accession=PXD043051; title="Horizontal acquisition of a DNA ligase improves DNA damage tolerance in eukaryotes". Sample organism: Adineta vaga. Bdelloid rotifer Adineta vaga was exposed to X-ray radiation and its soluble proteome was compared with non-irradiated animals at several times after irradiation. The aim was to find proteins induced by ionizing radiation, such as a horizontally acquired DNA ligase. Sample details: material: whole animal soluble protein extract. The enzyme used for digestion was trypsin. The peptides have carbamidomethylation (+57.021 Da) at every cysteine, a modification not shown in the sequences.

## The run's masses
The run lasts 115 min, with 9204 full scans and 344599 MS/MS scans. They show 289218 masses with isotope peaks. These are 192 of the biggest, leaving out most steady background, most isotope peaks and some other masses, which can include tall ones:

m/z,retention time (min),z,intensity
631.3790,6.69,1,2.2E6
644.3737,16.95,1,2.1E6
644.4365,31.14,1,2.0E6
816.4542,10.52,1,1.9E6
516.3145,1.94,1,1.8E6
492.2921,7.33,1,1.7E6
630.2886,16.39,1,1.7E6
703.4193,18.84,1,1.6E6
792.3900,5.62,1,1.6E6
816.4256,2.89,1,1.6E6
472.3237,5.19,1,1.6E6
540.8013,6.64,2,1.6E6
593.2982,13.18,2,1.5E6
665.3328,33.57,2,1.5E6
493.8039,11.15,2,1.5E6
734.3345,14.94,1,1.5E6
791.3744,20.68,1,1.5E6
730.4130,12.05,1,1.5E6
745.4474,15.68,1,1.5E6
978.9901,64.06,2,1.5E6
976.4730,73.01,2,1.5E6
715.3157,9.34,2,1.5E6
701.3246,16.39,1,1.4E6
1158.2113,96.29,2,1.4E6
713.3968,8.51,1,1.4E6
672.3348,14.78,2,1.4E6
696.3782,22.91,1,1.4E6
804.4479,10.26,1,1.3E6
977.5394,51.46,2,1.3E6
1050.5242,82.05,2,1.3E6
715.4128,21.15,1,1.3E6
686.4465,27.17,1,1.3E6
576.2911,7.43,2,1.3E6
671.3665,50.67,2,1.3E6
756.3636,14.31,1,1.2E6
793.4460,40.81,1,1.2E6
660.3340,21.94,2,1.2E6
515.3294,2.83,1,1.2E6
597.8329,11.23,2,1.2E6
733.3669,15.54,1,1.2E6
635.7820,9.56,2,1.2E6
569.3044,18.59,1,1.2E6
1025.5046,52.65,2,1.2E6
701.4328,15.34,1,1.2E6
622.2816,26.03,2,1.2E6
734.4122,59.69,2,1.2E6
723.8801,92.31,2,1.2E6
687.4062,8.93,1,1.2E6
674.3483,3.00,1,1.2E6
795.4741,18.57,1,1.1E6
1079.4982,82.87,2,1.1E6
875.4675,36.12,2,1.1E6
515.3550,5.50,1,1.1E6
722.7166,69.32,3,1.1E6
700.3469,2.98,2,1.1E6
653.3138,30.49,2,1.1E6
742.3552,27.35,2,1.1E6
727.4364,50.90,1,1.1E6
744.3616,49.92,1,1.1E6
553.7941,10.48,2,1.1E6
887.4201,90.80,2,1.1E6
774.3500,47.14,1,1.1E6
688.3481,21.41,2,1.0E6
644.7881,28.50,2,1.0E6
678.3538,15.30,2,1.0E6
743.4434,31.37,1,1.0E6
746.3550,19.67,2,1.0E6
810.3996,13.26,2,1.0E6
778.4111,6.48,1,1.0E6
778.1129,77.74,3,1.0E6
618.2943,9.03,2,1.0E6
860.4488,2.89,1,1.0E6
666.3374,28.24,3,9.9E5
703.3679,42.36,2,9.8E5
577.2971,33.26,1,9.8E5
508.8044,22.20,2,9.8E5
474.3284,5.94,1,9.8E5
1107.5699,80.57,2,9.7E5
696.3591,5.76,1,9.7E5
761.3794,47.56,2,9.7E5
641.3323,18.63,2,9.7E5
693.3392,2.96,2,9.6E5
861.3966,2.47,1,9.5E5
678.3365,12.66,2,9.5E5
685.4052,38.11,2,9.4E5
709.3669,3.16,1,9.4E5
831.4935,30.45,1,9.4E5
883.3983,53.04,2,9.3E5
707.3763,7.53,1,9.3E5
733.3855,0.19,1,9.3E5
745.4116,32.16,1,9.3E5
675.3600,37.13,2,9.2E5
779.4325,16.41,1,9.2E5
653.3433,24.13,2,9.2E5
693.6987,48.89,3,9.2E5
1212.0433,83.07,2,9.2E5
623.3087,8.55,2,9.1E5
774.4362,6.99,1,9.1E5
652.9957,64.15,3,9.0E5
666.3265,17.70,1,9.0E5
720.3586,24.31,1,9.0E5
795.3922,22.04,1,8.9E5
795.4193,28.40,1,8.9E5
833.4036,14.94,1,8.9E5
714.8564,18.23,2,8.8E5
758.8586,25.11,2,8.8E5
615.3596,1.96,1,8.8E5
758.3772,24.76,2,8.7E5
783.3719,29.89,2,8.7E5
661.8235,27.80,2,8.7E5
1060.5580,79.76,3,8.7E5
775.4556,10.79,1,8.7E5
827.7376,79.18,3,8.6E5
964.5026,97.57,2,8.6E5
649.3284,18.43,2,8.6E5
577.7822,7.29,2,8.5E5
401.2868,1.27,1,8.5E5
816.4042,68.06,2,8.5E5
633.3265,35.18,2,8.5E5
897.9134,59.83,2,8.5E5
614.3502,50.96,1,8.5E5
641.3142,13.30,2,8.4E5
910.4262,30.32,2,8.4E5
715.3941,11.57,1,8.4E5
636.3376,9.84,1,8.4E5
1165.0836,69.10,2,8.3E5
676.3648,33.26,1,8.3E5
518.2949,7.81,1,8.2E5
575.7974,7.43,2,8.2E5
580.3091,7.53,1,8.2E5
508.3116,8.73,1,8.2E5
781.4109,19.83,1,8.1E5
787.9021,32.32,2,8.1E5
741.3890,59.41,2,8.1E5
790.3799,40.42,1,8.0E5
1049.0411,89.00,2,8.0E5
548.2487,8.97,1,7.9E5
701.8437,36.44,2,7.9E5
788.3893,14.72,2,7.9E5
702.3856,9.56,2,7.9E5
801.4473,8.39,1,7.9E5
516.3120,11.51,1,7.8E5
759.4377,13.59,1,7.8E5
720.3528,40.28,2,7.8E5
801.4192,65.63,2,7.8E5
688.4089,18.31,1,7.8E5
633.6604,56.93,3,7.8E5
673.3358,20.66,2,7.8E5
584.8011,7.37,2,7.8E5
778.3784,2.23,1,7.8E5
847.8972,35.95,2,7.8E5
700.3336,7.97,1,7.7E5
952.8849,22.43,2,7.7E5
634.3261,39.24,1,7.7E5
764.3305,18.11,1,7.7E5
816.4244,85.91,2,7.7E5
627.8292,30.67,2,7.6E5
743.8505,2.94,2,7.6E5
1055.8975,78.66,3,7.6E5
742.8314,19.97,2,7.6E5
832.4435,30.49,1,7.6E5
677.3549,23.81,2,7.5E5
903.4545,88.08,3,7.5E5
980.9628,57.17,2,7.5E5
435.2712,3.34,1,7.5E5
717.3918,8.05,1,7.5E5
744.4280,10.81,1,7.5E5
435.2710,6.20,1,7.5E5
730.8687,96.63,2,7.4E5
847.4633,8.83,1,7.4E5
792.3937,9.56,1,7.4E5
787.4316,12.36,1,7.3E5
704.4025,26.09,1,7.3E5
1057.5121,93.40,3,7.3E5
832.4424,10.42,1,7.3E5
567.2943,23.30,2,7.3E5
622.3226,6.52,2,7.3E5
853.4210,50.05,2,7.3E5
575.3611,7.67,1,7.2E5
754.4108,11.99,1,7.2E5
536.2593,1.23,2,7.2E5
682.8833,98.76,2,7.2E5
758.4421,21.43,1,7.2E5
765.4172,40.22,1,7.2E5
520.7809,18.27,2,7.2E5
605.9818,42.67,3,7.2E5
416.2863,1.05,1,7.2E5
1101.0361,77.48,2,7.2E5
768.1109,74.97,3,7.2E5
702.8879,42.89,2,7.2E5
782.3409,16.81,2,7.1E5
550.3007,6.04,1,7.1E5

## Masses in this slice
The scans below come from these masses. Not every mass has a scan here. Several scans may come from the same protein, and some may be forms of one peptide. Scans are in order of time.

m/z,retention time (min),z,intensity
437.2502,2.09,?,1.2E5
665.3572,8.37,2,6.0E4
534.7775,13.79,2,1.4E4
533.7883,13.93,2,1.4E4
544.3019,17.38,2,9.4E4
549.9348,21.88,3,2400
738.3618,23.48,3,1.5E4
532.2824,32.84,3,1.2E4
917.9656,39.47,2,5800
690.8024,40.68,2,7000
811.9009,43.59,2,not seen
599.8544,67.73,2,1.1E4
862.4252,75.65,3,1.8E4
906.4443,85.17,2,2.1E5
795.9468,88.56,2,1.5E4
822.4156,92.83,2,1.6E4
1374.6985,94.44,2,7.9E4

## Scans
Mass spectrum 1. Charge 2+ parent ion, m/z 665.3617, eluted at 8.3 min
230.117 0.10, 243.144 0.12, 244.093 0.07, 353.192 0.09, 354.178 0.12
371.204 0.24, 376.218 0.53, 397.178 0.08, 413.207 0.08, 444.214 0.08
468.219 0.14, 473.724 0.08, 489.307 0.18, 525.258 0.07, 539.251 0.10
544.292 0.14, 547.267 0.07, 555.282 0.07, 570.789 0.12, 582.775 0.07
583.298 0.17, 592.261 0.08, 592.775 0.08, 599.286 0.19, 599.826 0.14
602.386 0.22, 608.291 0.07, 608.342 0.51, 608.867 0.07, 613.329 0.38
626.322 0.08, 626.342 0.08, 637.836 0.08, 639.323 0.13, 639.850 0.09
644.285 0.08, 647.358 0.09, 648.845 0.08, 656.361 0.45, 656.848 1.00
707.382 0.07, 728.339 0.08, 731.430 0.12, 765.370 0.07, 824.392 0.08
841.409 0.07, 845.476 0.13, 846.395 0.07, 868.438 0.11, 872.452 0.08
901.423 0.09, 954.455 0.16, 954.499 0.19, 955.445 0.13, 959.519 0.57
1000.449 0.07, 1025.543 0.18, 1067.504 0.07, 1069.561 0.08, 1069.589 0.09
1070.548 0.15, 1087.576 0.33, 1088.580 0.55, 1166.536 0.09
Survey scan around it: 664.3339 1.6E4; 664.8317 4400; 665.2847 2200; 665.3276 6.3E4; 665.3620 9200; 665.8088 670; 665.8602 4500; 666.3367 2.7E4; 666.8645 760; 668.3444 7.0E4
Putative IDs:
#1 NKQNNELLATGK 0.99
From: Acyl-coenzyme A thioesterase 13 (EDS130_LOCUS7471, A0A813WQT5, Adineta ricciae)
Fragment ions:
- 243.144: b2
- 244.093: int(NE)
- 353.192: b3-H2O
- 354.178: b3-NH3
- 371.204: b3
- 376.218: y4
- 468.219: b4-NH3
- 489.307: y5
- 544.292: y10++
- 555.282: b10-NH3++
- 583.298: b11-H2O++
- 599.286: b5
- 599.826: y11-NH3++
- 602.386: y6
- 608.342: y11++
- 656.361: precursor-H2O++
- 656.848: precursor-NH3++
- 728.339: b6
- 731.430: y7
- 824.392: b7-NH3
- 841.409: b7
- 845.476: y8
- 954.499: b8
- 959.519: y9
- 1025.543: b9
- 1069.561: y10-H2O
- 1070.548: y10-NH3
- 1087.576: y10

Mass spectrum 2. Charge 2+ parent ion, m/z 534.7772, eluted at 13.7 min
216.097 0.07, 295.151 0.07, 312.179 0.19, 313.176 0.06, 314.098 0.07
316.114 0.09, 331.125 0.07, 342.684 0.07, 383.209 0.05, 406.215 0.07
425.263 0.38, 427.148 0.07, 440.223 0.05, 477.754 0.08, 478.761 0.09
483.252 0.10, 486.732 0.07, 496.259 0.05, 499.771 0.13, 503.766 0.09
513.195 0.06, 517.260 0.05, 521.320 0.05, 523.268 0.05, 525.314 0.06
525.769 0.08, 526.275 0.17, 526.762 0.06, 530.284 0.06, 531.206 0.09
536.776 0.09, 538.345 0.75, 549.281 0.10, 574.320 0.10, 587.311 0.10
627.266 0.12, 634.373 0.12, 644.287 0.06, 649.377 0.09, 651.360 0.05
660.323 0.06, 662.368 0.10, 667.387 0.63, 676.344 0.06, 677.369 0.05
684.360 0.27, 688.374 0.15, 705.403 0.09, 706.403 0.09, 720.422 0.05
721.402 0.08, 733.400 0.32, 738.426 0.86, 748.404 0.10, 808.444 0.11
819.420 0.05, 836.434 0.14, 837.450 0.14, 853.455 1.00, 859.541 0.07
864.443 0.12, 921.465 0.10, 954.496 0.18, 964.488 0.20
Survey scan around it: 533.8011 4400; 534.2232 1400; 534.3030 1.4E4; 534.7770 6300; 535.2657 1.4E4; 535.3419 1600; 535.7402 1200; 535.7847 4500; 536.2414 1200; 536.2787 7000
Putative IDs:
#1 NTDAELIHR 0.99
From: Cilia- and flagella-associated protein 43 (EDS130_LOCUS22374, A0A814C5Z4, Adineta ricciae)
Fragment ions:
- 216.097: b2
- 295.151: y2-NH3
- 312.179: y2
- 314.098: b3-NH3
- 316.114: int(DAE)
- 331.125: b3
- 425.263: y3
- 477.754: y8++
- 513.195: b5-H2O
- 521.320: y4-NH3
- 525.769: precursor-H2O++
- 531.206: b5
- 538.345: y4
- 627.266: b6-NH3
- 644.287: b6
- 649.377: y5-H2O
- 667.387: y5
- 720.422: y6-H2O
- 721.402: y6-NH3
- 738.426: y6
- 836.434: y7-NH3
- 853.455: y7
- 954.496: y8

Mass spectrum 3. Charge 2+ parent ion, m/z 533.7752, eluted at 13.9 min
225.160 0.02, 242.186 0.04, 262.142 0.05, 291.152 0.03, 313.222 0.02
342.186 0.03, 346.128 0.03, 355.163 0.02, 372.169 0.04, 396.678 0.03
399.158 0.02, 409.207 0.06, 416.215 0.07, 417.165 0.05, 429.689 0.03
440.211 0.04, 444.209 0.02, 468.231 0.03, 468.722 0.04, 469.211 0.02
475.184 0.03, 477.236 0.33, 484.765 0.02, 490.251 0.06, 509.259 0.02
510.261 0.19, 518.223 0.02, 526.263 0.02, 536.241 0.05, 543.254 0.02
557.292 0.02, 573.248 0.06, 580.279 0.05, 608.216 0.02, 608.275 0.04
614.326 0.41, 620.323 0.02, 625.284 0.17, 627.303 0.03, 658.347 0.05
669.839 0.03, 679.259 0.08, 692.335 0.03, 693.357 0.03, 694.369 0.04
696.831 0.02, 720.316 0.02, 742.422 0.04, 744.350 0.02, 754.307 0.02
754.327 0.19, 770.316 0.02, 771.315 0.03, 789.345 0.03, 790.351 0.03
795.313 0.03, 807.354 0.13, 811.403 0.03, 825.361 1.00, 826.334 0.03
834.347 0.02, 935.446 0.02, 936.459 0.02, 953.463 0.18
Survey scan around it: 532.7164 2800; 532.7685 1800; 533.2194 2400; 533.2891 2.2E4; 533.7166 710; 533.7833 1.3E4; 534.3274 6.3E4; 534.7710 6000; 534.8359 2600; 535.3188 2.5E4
Putative IDs:
#1 LKAEDTFDK 0.99
From: Cilia- and flagella-associated protein 43 (EDS130_LOCUS22374, A0A814C5Z4, Adineta ricciae)
Fragment ions:
- 225.160: b2-NH3
- 242.186: b2
- 262.142: y2
- 313.222: b3
- 346.128: int(EDT)
- 409.207: y3
- 417.165: int(AEDT)
- 444.209: int(KAED)
- 468.231: y8-H2O++
- 468.722: y8-NH3++
- 477.236: y8++
- 510.261: y4
- 557.292: b5
- 625.284: y5
- 658.347: b6
- 754.327: y6
- 807.354: y7-H2O
- 825.361: y7
- 935.446: y8-H2O
- 953.463: y8

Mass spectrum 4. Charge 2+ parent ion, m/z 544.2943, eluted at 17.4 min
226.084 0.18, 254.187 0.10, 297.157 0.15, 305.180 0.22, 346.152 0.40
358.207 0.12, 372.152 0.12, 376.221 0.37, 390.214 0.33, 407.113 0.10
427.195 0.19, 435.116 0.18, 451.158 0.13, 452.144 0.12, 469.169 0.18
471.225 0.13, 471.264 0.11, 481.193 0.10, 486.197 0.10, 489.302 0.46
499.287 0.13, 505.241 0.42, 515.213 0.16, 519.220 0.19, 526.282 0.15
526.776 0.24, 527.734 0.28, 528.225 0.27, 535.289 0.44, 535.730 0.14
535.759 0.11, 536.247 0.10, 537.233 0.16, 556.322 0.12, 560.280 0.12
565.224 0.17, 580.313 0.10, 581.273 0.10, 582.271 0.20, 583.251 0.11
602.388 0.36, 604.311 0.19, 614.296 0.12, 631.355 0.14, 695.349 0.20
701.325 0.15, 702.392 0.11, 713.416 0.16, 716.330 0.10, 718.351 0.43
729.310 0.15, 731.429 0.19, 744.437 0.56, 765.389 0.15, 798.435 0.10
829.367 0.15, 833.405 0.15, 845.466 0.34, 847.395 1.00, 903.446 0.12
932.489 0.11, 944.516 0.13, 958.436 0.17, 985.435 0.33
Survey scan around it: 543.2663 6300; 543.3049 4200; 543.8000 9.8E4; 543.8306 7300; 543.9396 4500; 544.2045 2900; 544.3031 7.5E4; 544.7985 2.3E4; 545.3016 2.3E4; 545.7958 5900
Against scan 1, this peptide measures about 242.13 Da lighter. Shared peaks include that scan's y4, y5, y6, y7 and y8. Moved by the same mass: scan 1's b6 to 486.197 (b4 here).
Putative IDs:
#1 QNNELLATGK 0.95
From: Acyl-coenzyme A thioesterase 13 (EDS130_LOCUS7471, A0A813WQT5, Adineta ricciae)
Fragment ions:
- 226.084: b2-NH3
- 305.180: y3
- 358.207: y4-H2O
- 376.221: y4
- 469.169: b4-NH3
- 471.264: y9-H2O++
- 486.197: b4
- 489.302: y5
- 535.289: precursor-H2O++
- 581.273: b5-H2O
- 602.388: y6
- 695.349: b6-NH3
- 713.416: y7-H2O
- 731.429: y7
- 765.389: b7-H2O
- 845.466: y8

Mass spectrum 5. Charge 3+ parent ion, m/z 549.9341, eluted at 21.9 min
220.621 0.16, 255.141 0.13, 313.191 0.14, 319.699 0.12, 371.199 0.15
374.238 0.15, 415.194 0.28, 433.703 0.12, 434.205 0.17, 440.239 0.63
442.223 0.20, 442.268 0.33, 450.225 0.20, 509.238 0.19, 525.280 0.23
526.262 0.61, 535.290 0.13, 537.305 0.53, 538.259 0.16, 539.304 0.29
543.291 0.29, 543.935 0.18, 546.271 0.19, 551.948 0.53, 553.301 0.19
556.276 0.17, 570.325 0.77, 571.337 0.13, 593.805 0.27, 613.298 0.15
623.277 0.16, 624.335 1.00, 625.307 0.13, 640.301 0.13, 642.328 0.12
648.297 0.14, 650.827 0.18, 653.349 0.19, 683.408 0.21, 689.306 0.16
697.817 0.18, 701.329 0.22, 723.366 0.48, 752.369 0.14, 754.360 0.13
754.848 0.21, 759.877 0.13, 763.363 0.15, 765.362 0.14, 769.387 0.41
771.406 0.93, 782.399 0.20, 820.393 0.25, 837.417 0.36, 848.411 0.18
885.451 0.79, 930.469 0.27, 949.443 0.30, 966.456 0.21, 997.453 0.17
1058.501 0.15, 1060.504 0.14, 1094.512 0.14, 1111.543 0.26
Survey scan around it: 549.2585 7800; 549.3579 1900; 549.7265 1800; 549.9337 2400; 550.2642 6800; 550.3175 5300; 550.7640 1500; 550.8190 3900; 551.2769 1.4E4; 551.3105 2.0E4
Putative IDs:
#1 EAFNKEFENVHQR 0.98
From: Cilia- and flagella-associated protein 43 (EDS130_LOCUS22374, A0A814C5Z4, Adineta ricciae)
Fragment ions:
- 220.621: y3++
- 433.703: b7++
- 440.239: y3
- 539.304: y4
- 543.935: precursor-H2O+++
- 593.805: y9++
- 650.827: y10++
- 653.349: y5
- 701.329: b6-H2O
- 759.877: y12++
- 765.362: y6-NH3
- 782.399: y6
- 1058.501: y8

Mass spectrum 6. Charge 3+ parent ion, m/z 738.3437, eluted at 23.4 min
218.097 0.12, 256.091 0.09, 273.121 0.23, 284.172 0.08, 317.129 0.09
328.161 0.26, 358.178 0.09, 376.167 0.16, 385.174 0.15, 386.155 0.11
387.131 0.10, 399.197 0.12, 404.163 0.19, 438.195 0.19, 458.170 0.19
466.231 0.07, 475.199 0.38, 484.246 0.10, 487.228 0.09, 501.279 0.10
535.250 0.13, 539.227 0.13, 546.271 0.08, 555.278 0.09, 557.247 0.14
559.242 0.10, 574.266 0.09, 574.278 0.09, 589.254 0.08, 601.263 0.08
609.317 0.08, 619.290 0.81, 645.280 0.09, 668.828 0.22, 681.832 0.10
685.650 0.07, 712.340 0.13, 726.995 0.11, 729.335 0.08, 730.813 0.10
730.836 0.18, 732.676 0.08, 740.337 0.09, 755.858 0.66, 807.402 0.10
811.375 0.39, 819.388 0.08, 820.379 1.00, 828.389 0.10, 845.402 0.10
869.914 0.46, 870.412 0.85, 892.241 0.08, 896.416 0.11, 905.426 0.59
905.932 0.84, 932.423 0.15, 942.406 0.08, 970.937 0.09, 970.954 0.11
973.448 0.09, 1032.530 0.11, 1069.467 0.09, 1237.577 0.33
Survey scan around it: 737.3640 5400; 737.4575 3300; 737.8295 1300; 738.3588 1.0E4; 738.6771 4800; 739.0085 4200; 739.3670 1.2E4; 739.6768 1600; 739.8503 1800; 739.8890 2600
Putative IDs: unknown

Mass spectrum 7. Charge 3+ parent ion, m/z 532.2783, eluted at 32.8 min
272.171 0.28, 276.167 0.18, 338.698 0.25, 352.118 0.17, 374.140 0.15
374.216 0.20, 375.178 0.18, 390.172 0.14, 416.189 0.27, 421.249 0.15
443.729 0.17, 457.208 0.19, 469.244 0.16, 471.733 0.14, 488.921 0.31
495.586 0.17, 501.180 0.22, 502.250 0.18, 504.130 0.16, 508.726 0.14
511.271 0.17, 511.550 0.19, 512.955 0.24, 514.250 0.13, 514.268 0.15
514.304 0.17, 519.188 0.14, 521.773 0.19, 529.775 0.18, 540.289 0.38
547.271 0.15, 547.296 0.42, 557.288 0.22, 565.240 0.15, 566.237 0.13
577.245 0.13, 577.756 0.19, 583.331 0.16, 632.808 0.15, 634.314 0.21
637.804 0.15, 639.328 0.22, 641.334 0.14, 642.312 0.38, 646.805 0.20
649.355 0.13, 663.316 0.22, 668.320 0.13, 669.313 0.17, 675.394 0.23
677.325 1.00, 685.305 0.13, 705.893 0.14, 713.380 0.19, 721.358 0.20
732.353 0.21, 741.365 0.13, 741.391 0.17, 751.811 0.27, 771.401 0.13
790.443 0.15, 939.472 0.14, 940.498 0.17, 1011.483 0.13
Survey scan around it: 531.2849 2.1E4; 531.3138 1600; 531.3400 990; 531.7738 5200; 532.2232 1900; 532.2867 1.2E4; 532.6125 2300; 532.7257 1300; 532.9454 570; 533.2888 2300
Putative IDs:
#1 LKAEDTFDKQFPR 0.99
From: Cilia- and flagella-associated protein 43 (EDS130_LOCUS22374, A0A814C5Z4, Adineta ricciae)
Fragment ions:
- 272.171: y2
- 469.244: y7++
- 547.296: y4
- 557.288: b5
- 632.808: y10-H2O++
- 668.320: y11-H2O++
- 675.394: y5
- 677.325: y11++
- 732.353: y12-H2O++
- 741.365: y12++

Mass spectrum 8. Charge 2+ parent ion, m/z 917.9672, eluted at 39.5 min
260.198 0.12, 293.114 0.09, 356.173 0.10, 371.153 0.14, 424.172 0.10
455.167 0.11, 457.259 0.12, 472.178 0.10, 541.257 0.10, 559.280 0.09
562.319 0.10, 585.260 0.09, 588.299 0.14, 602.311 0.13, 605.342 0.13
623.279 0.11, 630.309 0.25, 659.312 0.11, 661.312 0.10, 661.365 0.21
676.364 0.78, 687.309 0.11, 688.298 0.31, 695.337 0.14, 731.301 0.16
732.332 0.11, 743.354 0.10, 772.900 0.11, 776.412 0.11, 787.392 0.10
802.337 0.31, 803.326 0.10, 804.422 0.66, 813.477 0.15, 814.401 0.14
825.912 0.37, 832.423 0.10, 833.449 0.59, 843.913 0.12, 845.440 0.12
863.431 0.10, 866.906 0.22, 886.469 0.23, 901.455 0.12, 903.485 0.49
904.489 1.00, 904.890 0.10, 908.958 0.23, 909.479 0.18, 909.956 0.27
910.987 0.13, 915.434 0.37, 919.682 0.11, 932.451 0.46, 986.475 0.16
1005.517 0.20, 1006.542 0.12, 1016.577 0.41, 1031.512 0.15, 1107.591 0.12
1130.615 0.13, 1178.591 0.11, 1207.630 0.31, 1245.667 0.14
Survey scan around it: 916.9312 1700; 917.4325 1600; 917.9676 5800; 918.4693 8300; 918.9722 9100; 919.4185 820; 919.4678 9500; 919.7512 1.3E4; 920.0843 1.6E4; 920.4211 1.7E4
Putative IDs:
#1 LAYENNNIVQNSNTIK 0.99
From: Laminin subunit gamma-1 (EDS130_LOCUS6327, A0A813UZZ0, Adineta ricciae)
Fragment ions:
- 260.198: y2
- 293.114: int(YE)
- 472.178: int(ENNN)
- 562.319: y5
- 676.364: y6
- 687.309: b6-H2O
- 688.298: b6-NH3
- 787.392: y7-NH3
- 802.337: b7-NH3
- 804.422: y7
- 825.912: y14++
- 886.469: y8-NH3
- 903.485: y8
- 908.958: precursor-H2O++
- 915.434: b8-NH3
- 932.451: b8
- 1016.577: y9
- 1031.512: b9
- 1130.615: y10

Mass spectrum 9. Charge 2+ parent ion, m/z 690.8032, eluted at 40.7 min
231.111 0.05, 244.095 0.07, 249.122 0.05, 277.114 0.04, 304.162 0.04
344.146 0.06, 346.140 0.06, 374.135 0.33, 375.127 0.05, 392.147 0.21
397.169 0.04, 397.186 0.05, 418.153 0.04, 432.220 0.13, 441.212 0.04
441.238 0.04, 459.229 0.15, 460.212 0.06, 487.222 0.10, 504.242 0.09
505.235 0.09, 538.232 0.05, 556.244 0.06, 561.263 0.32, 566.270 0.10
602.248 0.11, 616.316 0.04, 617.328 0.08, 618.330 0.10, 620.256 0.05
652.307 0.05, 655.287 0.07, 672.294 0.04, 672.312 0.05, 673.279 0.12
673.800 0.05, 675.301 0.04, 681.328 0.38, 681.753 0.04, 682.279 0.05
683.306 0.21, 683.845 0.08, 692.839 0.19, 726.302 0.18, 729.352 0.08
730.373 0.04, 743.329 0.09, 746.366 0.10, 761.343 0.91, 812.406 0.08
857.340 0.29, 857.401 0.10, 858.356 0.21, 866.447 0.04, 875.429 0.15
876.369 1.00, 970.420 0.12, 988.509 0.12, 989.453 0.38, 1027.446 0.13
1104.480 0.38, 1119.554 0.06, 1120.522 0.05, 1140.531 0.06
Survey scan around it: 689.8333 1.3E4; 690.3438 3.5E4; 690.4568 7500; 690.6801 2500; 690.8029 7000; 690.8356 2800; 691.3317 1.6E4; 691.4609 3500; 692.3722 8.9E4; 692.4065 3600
Putative IDs: none found

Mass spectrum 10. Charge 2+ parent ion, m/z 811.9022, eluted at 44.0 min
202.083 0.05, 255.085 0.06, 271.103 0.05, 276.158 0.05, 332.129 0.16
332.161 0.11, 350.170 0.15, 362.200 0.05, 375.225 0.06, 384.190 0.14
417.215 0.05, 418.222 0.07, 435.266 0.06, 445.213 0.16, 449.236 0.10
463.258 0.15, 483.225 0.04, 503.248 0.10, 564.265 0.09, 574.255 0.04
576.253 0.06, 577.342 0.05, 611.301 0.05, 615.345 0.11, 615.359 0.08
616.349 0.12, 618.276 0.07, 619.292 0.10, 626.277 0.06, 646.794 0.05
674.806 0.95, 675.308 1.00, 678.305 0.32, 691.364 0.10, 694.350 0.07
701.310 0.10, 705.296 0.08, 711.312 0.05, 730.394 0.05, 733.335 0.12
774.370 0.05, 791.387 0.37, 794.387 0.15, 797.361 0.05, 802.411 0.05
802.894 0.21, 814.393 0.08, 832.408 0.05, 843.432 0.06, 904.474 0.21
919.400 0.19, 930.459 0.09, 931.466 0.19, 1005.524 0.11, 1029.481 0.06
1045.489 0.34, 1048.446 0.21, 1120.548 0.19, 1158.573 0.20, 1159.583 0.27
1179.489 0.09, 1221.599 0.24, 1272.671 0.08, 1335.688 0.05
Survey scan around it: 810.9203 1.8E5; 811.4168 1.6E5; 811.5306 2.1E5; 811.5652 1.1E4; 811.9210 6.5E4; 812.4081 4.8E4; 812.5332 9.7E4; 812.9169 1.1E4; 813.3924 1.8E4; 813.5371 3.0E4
Putative IDs:
#1 NSSLTDTIINDSNTK 0.99
From: Cilia- and flagella-associated protein 43 (EDS130_LOCUS22374, A0A814C5Z4, Adineta ricciae)
Fragment ions:
- 202.083: b2
- 271.103: b3-H2O
- 362.200: y3
- 384.190: b4-H2O
- 449.236: y4
- 503.248: b5
- 564.265: y5
- 611.301: y11++
- 618.276: b6
- 678.305: y6
- 701.310: b7-H2O
- 774.370: y7-NH3
- 791.387: y7
- 802.894: precursor-H2O++
- 814.393: b8-H2O
- 832.408: b8
- 904.474: y8
- 1005.524: y9
- 1120.548: y10
- 1221.599: y11

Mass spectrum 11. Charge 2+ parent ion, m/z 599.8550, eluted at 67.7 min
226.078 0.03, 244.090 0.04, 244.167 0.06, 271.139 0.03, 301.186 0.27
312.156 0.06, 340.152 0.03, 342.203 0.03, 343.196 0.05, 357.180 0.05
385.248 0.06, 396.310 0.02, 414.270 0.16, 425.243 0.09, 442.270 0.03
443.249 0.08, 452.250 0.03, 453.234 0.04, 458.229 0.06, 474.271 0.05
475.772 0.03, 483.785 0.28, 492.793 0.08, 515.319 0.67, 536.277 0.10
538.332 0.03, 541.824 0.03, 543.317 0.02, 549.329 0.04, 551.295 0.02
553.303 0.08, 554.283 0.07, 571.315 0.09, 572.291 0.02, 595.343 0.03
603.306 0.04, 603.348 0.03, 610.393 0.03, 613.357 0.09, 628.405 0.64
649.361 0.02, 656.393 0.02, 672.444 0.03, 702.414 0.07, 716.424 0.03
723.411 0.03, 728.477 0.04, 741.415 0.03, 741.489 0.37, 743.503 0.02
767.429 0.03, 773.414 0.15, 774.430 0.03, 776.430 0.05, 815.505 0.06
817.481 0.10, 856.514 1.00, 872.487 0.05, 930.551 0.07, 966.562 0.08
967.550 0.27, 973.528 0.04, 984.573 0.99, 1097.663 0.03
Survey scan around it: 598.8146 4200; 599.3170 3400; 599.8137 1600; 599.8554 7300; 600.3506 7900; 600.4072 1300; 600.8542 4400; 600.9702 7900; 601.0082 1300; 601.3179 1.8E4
Putative IDs:
#1 TLQDLITLGPK 0.99
From: Acyl-coenzyme A thioesterase 13 (EDS130_LOCUS7471, A0A813WQT5, Adineta ricciae)
Fragment ions:
- 244.167: y2
- 301.186: y3
- 342.203: int(DLI)
- 343.196: b3
- 357.180: int(LQD)
- 385.248: int(ITLG)
- 414.270: y4
- 443.249: int(DLIT)
- 458.229: b4
- 483.785: y9-H2O++
- 492.793: y9++
- 515.319: y5
- 543.317: a5
- 549.329: y10++
- 553.303: b5-H2O
- 554.283: b5-NH3
- 571.315: b5
- 610.393: y6-H2O
- 628.405: y6
- 741.489: y7
- 767.429: b7-H2O
- 856.514: y8
- 966.562: y9-H2O
- 967.550: y9-NH3
- 984.573: y9
- 1097.663: y10

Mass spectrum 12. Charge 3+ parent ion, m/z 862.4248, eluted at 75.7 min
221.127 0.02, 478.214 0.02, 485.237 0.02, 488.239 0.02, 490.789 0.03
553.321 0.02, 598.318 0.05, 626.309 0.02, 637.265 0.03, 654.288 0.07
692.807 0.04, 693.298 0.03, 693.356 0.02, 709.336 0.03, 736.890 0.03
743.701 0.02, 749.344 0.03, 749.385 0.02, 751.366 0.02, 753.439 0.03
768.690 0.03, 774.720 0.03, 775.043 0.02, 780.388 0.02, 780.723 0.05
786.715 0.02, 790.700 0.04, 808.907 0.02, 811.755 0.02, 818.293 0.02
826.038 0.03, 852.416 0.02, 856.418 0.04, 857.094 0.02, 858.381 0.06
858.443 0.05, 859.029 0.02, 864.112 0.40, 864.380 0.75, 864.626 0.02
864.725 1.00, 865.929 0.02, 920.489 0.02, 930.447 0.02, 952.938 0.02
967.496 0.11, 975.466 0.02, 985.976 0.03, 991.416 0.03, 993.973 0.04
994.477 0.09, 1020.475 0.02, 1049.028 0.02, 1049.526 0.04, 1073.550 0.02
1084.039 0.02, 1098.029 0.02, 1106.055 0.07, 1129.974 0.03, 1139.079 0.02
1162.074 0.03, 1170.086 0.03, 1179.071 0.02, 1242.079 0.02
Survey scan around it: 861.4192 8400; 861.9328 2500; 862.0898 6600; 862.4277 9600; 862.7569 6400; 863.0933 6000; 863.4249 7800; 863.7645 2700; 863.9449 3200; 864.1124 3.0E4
Putative IDs:
#1 INEQIQES[Formyl]CQAFEQVLSQLHR 0.35
#2 another sequence or form 0.65
From: a variant or close relative of Cilia- and flagella-associated protein 43 (EDS130_LOCUS22374, A0A814C5Z4, Adineta ricciae), if the peptide is right
Fragment ions:
- 485.237: b4
- 490.789: y8++
- 553.321: y4
- 598.318: b5
- 743.701: y18+++
- 753.439: y6
- 786.715: y19+++
- 856.418: precursor-H2O+++
- 865.929: y14++
- 930.447: y15++
- 985.976: y16-NH3++
- 994.477: y16++
- 1106.055: y18-H2O++

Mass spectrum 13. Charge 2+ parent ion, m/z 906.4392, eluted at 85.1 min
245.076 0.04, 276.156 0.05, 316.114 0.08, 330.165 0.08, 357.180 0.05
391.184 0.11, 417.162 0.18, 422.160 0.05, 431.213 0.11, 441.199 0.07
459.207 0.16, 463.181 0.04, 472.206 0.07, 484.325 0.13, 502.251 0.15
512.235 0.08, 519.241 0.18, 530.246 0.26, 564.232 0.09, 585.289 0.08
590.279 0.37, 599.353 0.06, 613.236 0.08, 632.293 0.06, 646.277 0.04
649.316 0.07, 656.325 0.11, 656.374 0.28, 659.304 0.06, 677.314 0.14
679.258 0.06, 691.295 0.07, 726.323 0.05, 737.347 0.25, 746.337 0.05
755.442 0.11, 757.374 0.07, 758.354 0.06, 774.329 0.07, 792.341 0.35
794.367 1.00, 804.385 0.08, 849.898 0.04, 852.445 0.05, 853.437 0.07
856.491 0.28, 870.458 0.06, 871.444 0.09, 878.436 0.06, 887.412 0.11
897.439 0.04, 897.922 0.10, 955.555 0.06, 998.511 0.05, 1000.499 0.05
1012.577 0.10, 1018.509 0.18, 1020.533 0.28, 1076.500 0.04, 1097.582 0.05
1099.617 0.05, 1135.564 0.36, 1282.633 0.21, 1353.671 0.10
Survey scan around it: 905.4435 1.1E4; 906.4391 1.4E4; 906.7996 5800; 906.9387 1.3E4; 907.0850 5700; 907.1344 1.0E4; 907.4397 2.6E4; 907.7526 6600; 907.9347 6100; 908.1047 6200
Putative IDs: none found
Several fragments fit a peptide of similar m/z: LENDLATIQVYEETSGVTVGDPVLR (3+, m/z 906.80): b3 357.180, b4 472.206, y4 484.325, b5 585.289, y5 599.353, b6 656.325, y6 656.374, y7 755.442, b7 757.374, y8 856.491, b8 870.458, y9 955.555, b9 998.511, y10 1012.577, b10 1097.582, y11 1099.617

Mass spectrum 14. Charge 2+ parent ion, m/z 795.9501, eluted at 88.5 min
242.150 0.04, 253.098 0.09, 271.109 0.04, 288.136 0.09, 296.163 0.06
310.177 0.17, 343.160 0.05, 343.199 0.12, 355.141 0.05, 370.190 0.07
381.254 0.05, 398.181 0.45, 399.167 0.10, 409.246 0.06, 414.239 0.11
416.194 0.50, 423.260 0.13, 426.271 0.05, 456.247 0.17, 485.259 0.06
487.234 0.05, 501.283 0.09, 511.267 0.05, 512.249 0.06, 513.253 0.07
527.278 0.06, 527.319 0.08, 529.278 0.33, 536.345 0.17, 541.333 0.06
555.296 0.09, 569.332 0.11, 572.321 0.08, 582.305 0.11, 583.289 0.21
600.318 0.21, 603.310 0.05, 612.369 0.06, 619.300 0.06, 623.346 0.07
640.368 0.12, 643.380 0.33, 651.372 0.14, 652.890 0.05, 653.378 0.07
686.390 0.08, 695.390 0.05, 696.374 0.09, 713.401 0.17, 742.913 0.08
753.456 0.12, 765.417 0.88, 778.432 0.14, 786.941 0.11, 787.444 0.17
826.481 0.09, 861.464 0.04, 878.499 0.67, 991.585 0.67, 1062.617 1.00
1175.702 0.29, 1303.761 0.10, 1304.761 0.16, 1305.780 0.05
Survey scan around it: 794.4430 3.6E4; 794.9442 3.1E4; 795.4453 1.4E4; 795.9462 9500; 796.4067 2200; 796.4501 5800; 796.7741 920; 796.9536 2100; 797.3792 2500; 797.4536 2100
Putative IDs:
#1 WTQIALLNDLIYK 0.99
From: Cilia- and flagella-associated protein 43 (EDS130_LOCUS22374, A0A814C5Z4, Adineta ricciae)
Fragment ions:
- 242.150: int(QI)
- 288.136: b2
- 310.177: y2
- 343.160: int(LND)
- 343.199: int(TQI)
- 398.181: b3-H2O
- 399.167: b3-NH3
- 414.239: int(TQIA)
- 416.194: b3
- 423.260: y3
- 426.271: int(QIAL)
- 456.247: int(LLND)
- 501.283: a4
- 511.267: b4-H2O
- 512.249: b4-NH3
- 529.278: b4
- 536.345: y4
- 572.321: a5
- 582.305: b5-H2O
- 583.289: b5-NH3
- 600.318: b5
- 643.380: y11-H2O++
- 651.372: y5
- 695.390: b6-H2O
- 696.374: b6-NH3
- 713.401: b6
- 765.417: y6
- 786.941: precursor-H2O++
- 787.444: precursor-H2O++ isotope
- 826.481: b7
- 861.464: y7-NH3
- 878.499: y7
- 991.585: y8
- 1062.617: y9
- 1175.702: y10
- 1303.761: y11
- 1304.761: y11 isotope

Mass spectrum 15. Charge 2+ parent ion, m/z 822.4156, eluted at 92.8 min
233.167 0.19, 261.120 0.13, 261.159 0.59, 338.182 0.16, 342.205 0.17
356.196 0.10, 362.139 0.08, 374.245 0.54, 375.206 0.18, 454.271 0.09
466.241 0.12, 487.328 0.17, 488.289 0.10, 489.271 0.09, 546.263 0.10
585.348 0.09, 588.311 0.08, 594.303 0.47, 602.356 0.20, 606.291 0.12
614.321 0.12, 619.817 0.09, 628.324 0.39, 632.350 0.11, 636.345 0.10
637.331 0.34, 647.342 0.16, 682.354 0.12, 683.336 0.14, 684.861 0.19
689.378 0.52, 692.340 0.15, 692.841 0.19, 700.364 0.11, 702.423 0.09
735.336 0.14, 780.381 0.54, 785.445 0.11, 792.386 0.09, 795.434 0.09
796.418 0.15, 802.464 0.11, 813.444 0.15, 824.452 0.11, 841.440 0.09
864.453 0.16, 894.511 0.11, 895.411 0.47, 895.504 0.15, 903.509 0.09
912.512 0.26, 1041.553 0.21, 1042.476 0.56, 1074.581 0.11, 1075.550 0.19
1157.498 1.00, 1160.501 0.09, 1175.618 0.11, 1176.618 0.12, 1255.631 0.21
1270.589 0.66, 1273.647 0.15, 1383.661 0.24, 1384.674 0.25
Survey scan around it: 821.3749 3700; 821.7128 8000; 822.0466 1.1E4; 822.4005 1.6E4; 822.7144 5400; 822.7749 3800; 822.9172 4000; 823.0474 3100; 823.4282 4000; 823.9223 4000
Putative IDs:
#1 FLIIDFDWQQYR 0.99
From: Cilia- and flagella-associated protein 43 (EDS130_LOCUS22374, A0A814C5Z4, Adineta ricciae)
Fragment ions:
- 233.167: a2
- 261.159: b2
- 338.182: y2
- 342.205: int(IID)
- 374.245: b3
- 466.241: y3
- 487.328: b4
- 489.271: int(IIDF)
- 594.303: y4
- 602.356: b5
- 683.336: y10-H2O++
- 692.340: y10++
- 692.841: y10++ isotope
- 780.381: y5
- 864.453: b7
- 895.411: y6
- 1042.476: y7
- 1157.498: y8
- 1270.589: y9
- 1383.661: y10
- 1384.674: y10 isotope
Likely interfering peptide: NIFIITGDSGTGITNGTIGALLCR (3+, m/z 822.10): b3 375.206, b4 488.289, y6 689.378, b6 702.423, y7 802.464, y8 903.509, y10 1074.581, y11 1175.618

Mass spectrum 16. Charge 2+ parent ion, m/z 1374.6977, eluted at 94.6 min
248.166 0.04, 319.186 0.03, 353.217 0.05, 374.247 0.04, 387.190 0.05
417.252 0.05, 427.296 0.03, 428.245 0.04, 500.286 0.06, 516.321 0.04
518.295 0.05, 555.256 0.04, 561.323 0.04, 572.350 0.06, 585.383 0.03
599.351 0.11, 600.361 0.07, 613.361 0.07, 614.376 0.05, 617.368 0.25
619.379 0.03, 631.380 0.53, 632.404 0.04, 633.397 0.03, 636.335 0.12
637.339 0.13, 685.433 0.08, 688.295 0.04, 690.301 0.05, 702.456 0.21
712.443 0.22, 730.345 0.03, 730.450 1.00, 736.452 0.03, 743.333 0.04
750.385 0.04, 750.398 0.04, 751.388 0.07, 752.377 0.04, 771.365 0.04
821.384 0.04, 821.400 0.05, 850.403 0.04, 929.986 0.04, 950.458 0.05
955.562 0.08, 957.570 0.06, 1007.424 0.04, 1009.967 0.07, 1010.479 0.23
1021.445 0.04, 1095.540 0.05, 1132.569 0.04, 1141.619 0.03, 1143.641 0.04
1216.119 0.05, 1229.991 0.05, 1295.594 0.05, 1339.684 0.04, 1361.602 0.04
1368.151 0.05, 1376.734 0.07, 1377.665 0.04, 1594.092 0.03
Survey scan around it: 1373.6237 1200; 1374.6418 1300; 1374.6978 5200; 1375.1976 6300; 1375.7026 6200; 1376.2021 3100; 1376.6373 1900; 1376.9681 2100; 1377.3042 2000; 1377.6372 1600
Putative IDs:
#1 GFISLLVPGAGEPNFDALEANPYQTK 0.90
From: BING4 C-terminal domain-containing protein (QVE165_LOCUS20800, A0A814PSA6, Adineta steineri)
Fragment ions:
- 500.286: b5-H2O
- 518.295: b5
- 613.361: b6-H2O
- 631.380: b6
- 636.335: y5
- 702.456: a7
- 712.443: b7-H2O
- 730.450: b7
- 750.385: y6
- 821.400: y7
- 950.458: y8
- 955.562: b10
- 1009.967: y19++
- 1141.619: b12
- 1216.119: y23++

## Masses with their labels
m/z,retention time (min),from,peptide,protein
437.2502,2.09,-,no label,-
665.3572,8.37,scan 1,NKQNNELLATGK,Acyl-coenzyme A thioesterase 13 (A0A813WQT5)
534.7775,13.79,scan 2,NTDAELIHR,Cilia- and flagella-associated protein 43 (A0A814C5Z4)
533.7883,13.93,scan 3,LKAEDTFDK,Cilia- and flagella-associated protein 43 (A0A814C5Z4)
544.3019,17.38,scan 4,QNNELLATGK,Acyl-coenzyme A thioesterase 13 (A0A813WQT5)
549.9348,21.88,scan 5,EAFNKEFENVHQR,Cilia- and flagella-associated protein 43 (A0A814C5Z4)
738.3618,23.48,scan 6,no label,-
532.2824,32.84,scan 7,LKAEDTFDKQFPR,Cilia- and flagella-associated protein 43 (A0A814C5Z4)
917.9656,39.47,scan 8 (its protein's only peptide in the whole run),LAYENNNIVQNSNTIK,Laminin subunit gamma-1 (A0A813UZZ0) (rests on one peptide)
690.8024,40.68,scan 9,no label,-
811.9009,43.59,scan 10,NSSLTDTIINDSNTK,Cilia- and flagella-associated protein 43 (A0A814C5Z4)
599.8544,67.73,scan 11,TLQDLITLGPK,Acyl-coenzyme A thioesterase 13 (A0A813WQT5)
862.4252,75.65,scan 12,INEQIQES[Formyl]CQAFEQVLSQLHR (only a guess),"a variant or close relative of Cilia- and flagella-associated protein 43 (A0A814C5Z4), if the peptide is right"
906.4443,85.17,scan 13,no label,-
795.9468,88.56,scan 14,WTQIALLNDLIYK,Cilia- and flagella-associated protein 43 (A0A814C5Z4)
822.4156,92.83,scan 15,FLIIDFDWQQYR,Cilia- and flagella-associated protein 43 (A0A814C5Z4)
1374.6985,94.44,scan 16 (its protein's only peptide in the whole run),GFISLLVPGAGEPNFDALEANPYQTK,BING4 C-terminal domain-containing protein (A0A814PSA6) (rests on one peptide)

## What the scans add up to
- Scans 1, 4 and 11: 3 peptides of Acyl-coenzyme A thioesterase 13 (EDS130_LOCUS7471, A0A813WQT5, Adineta ricciae). These scans cover residues 10-20 and 127-138 of its 144 residues.
- Scans 2, 3, 5, 7, 10, 14 and 15: 7 peptides of Cilia- and flagella-associated protein 43 (EDS130_LOCUS22374, A0A814C5Z4, Adineta ricciae). These scans cover residues 612-623, 627-641, 1069-1081, 1084-1096, 1345-1357 and 1519-1527 of its 1730 residues. Scan 12 may belong here too.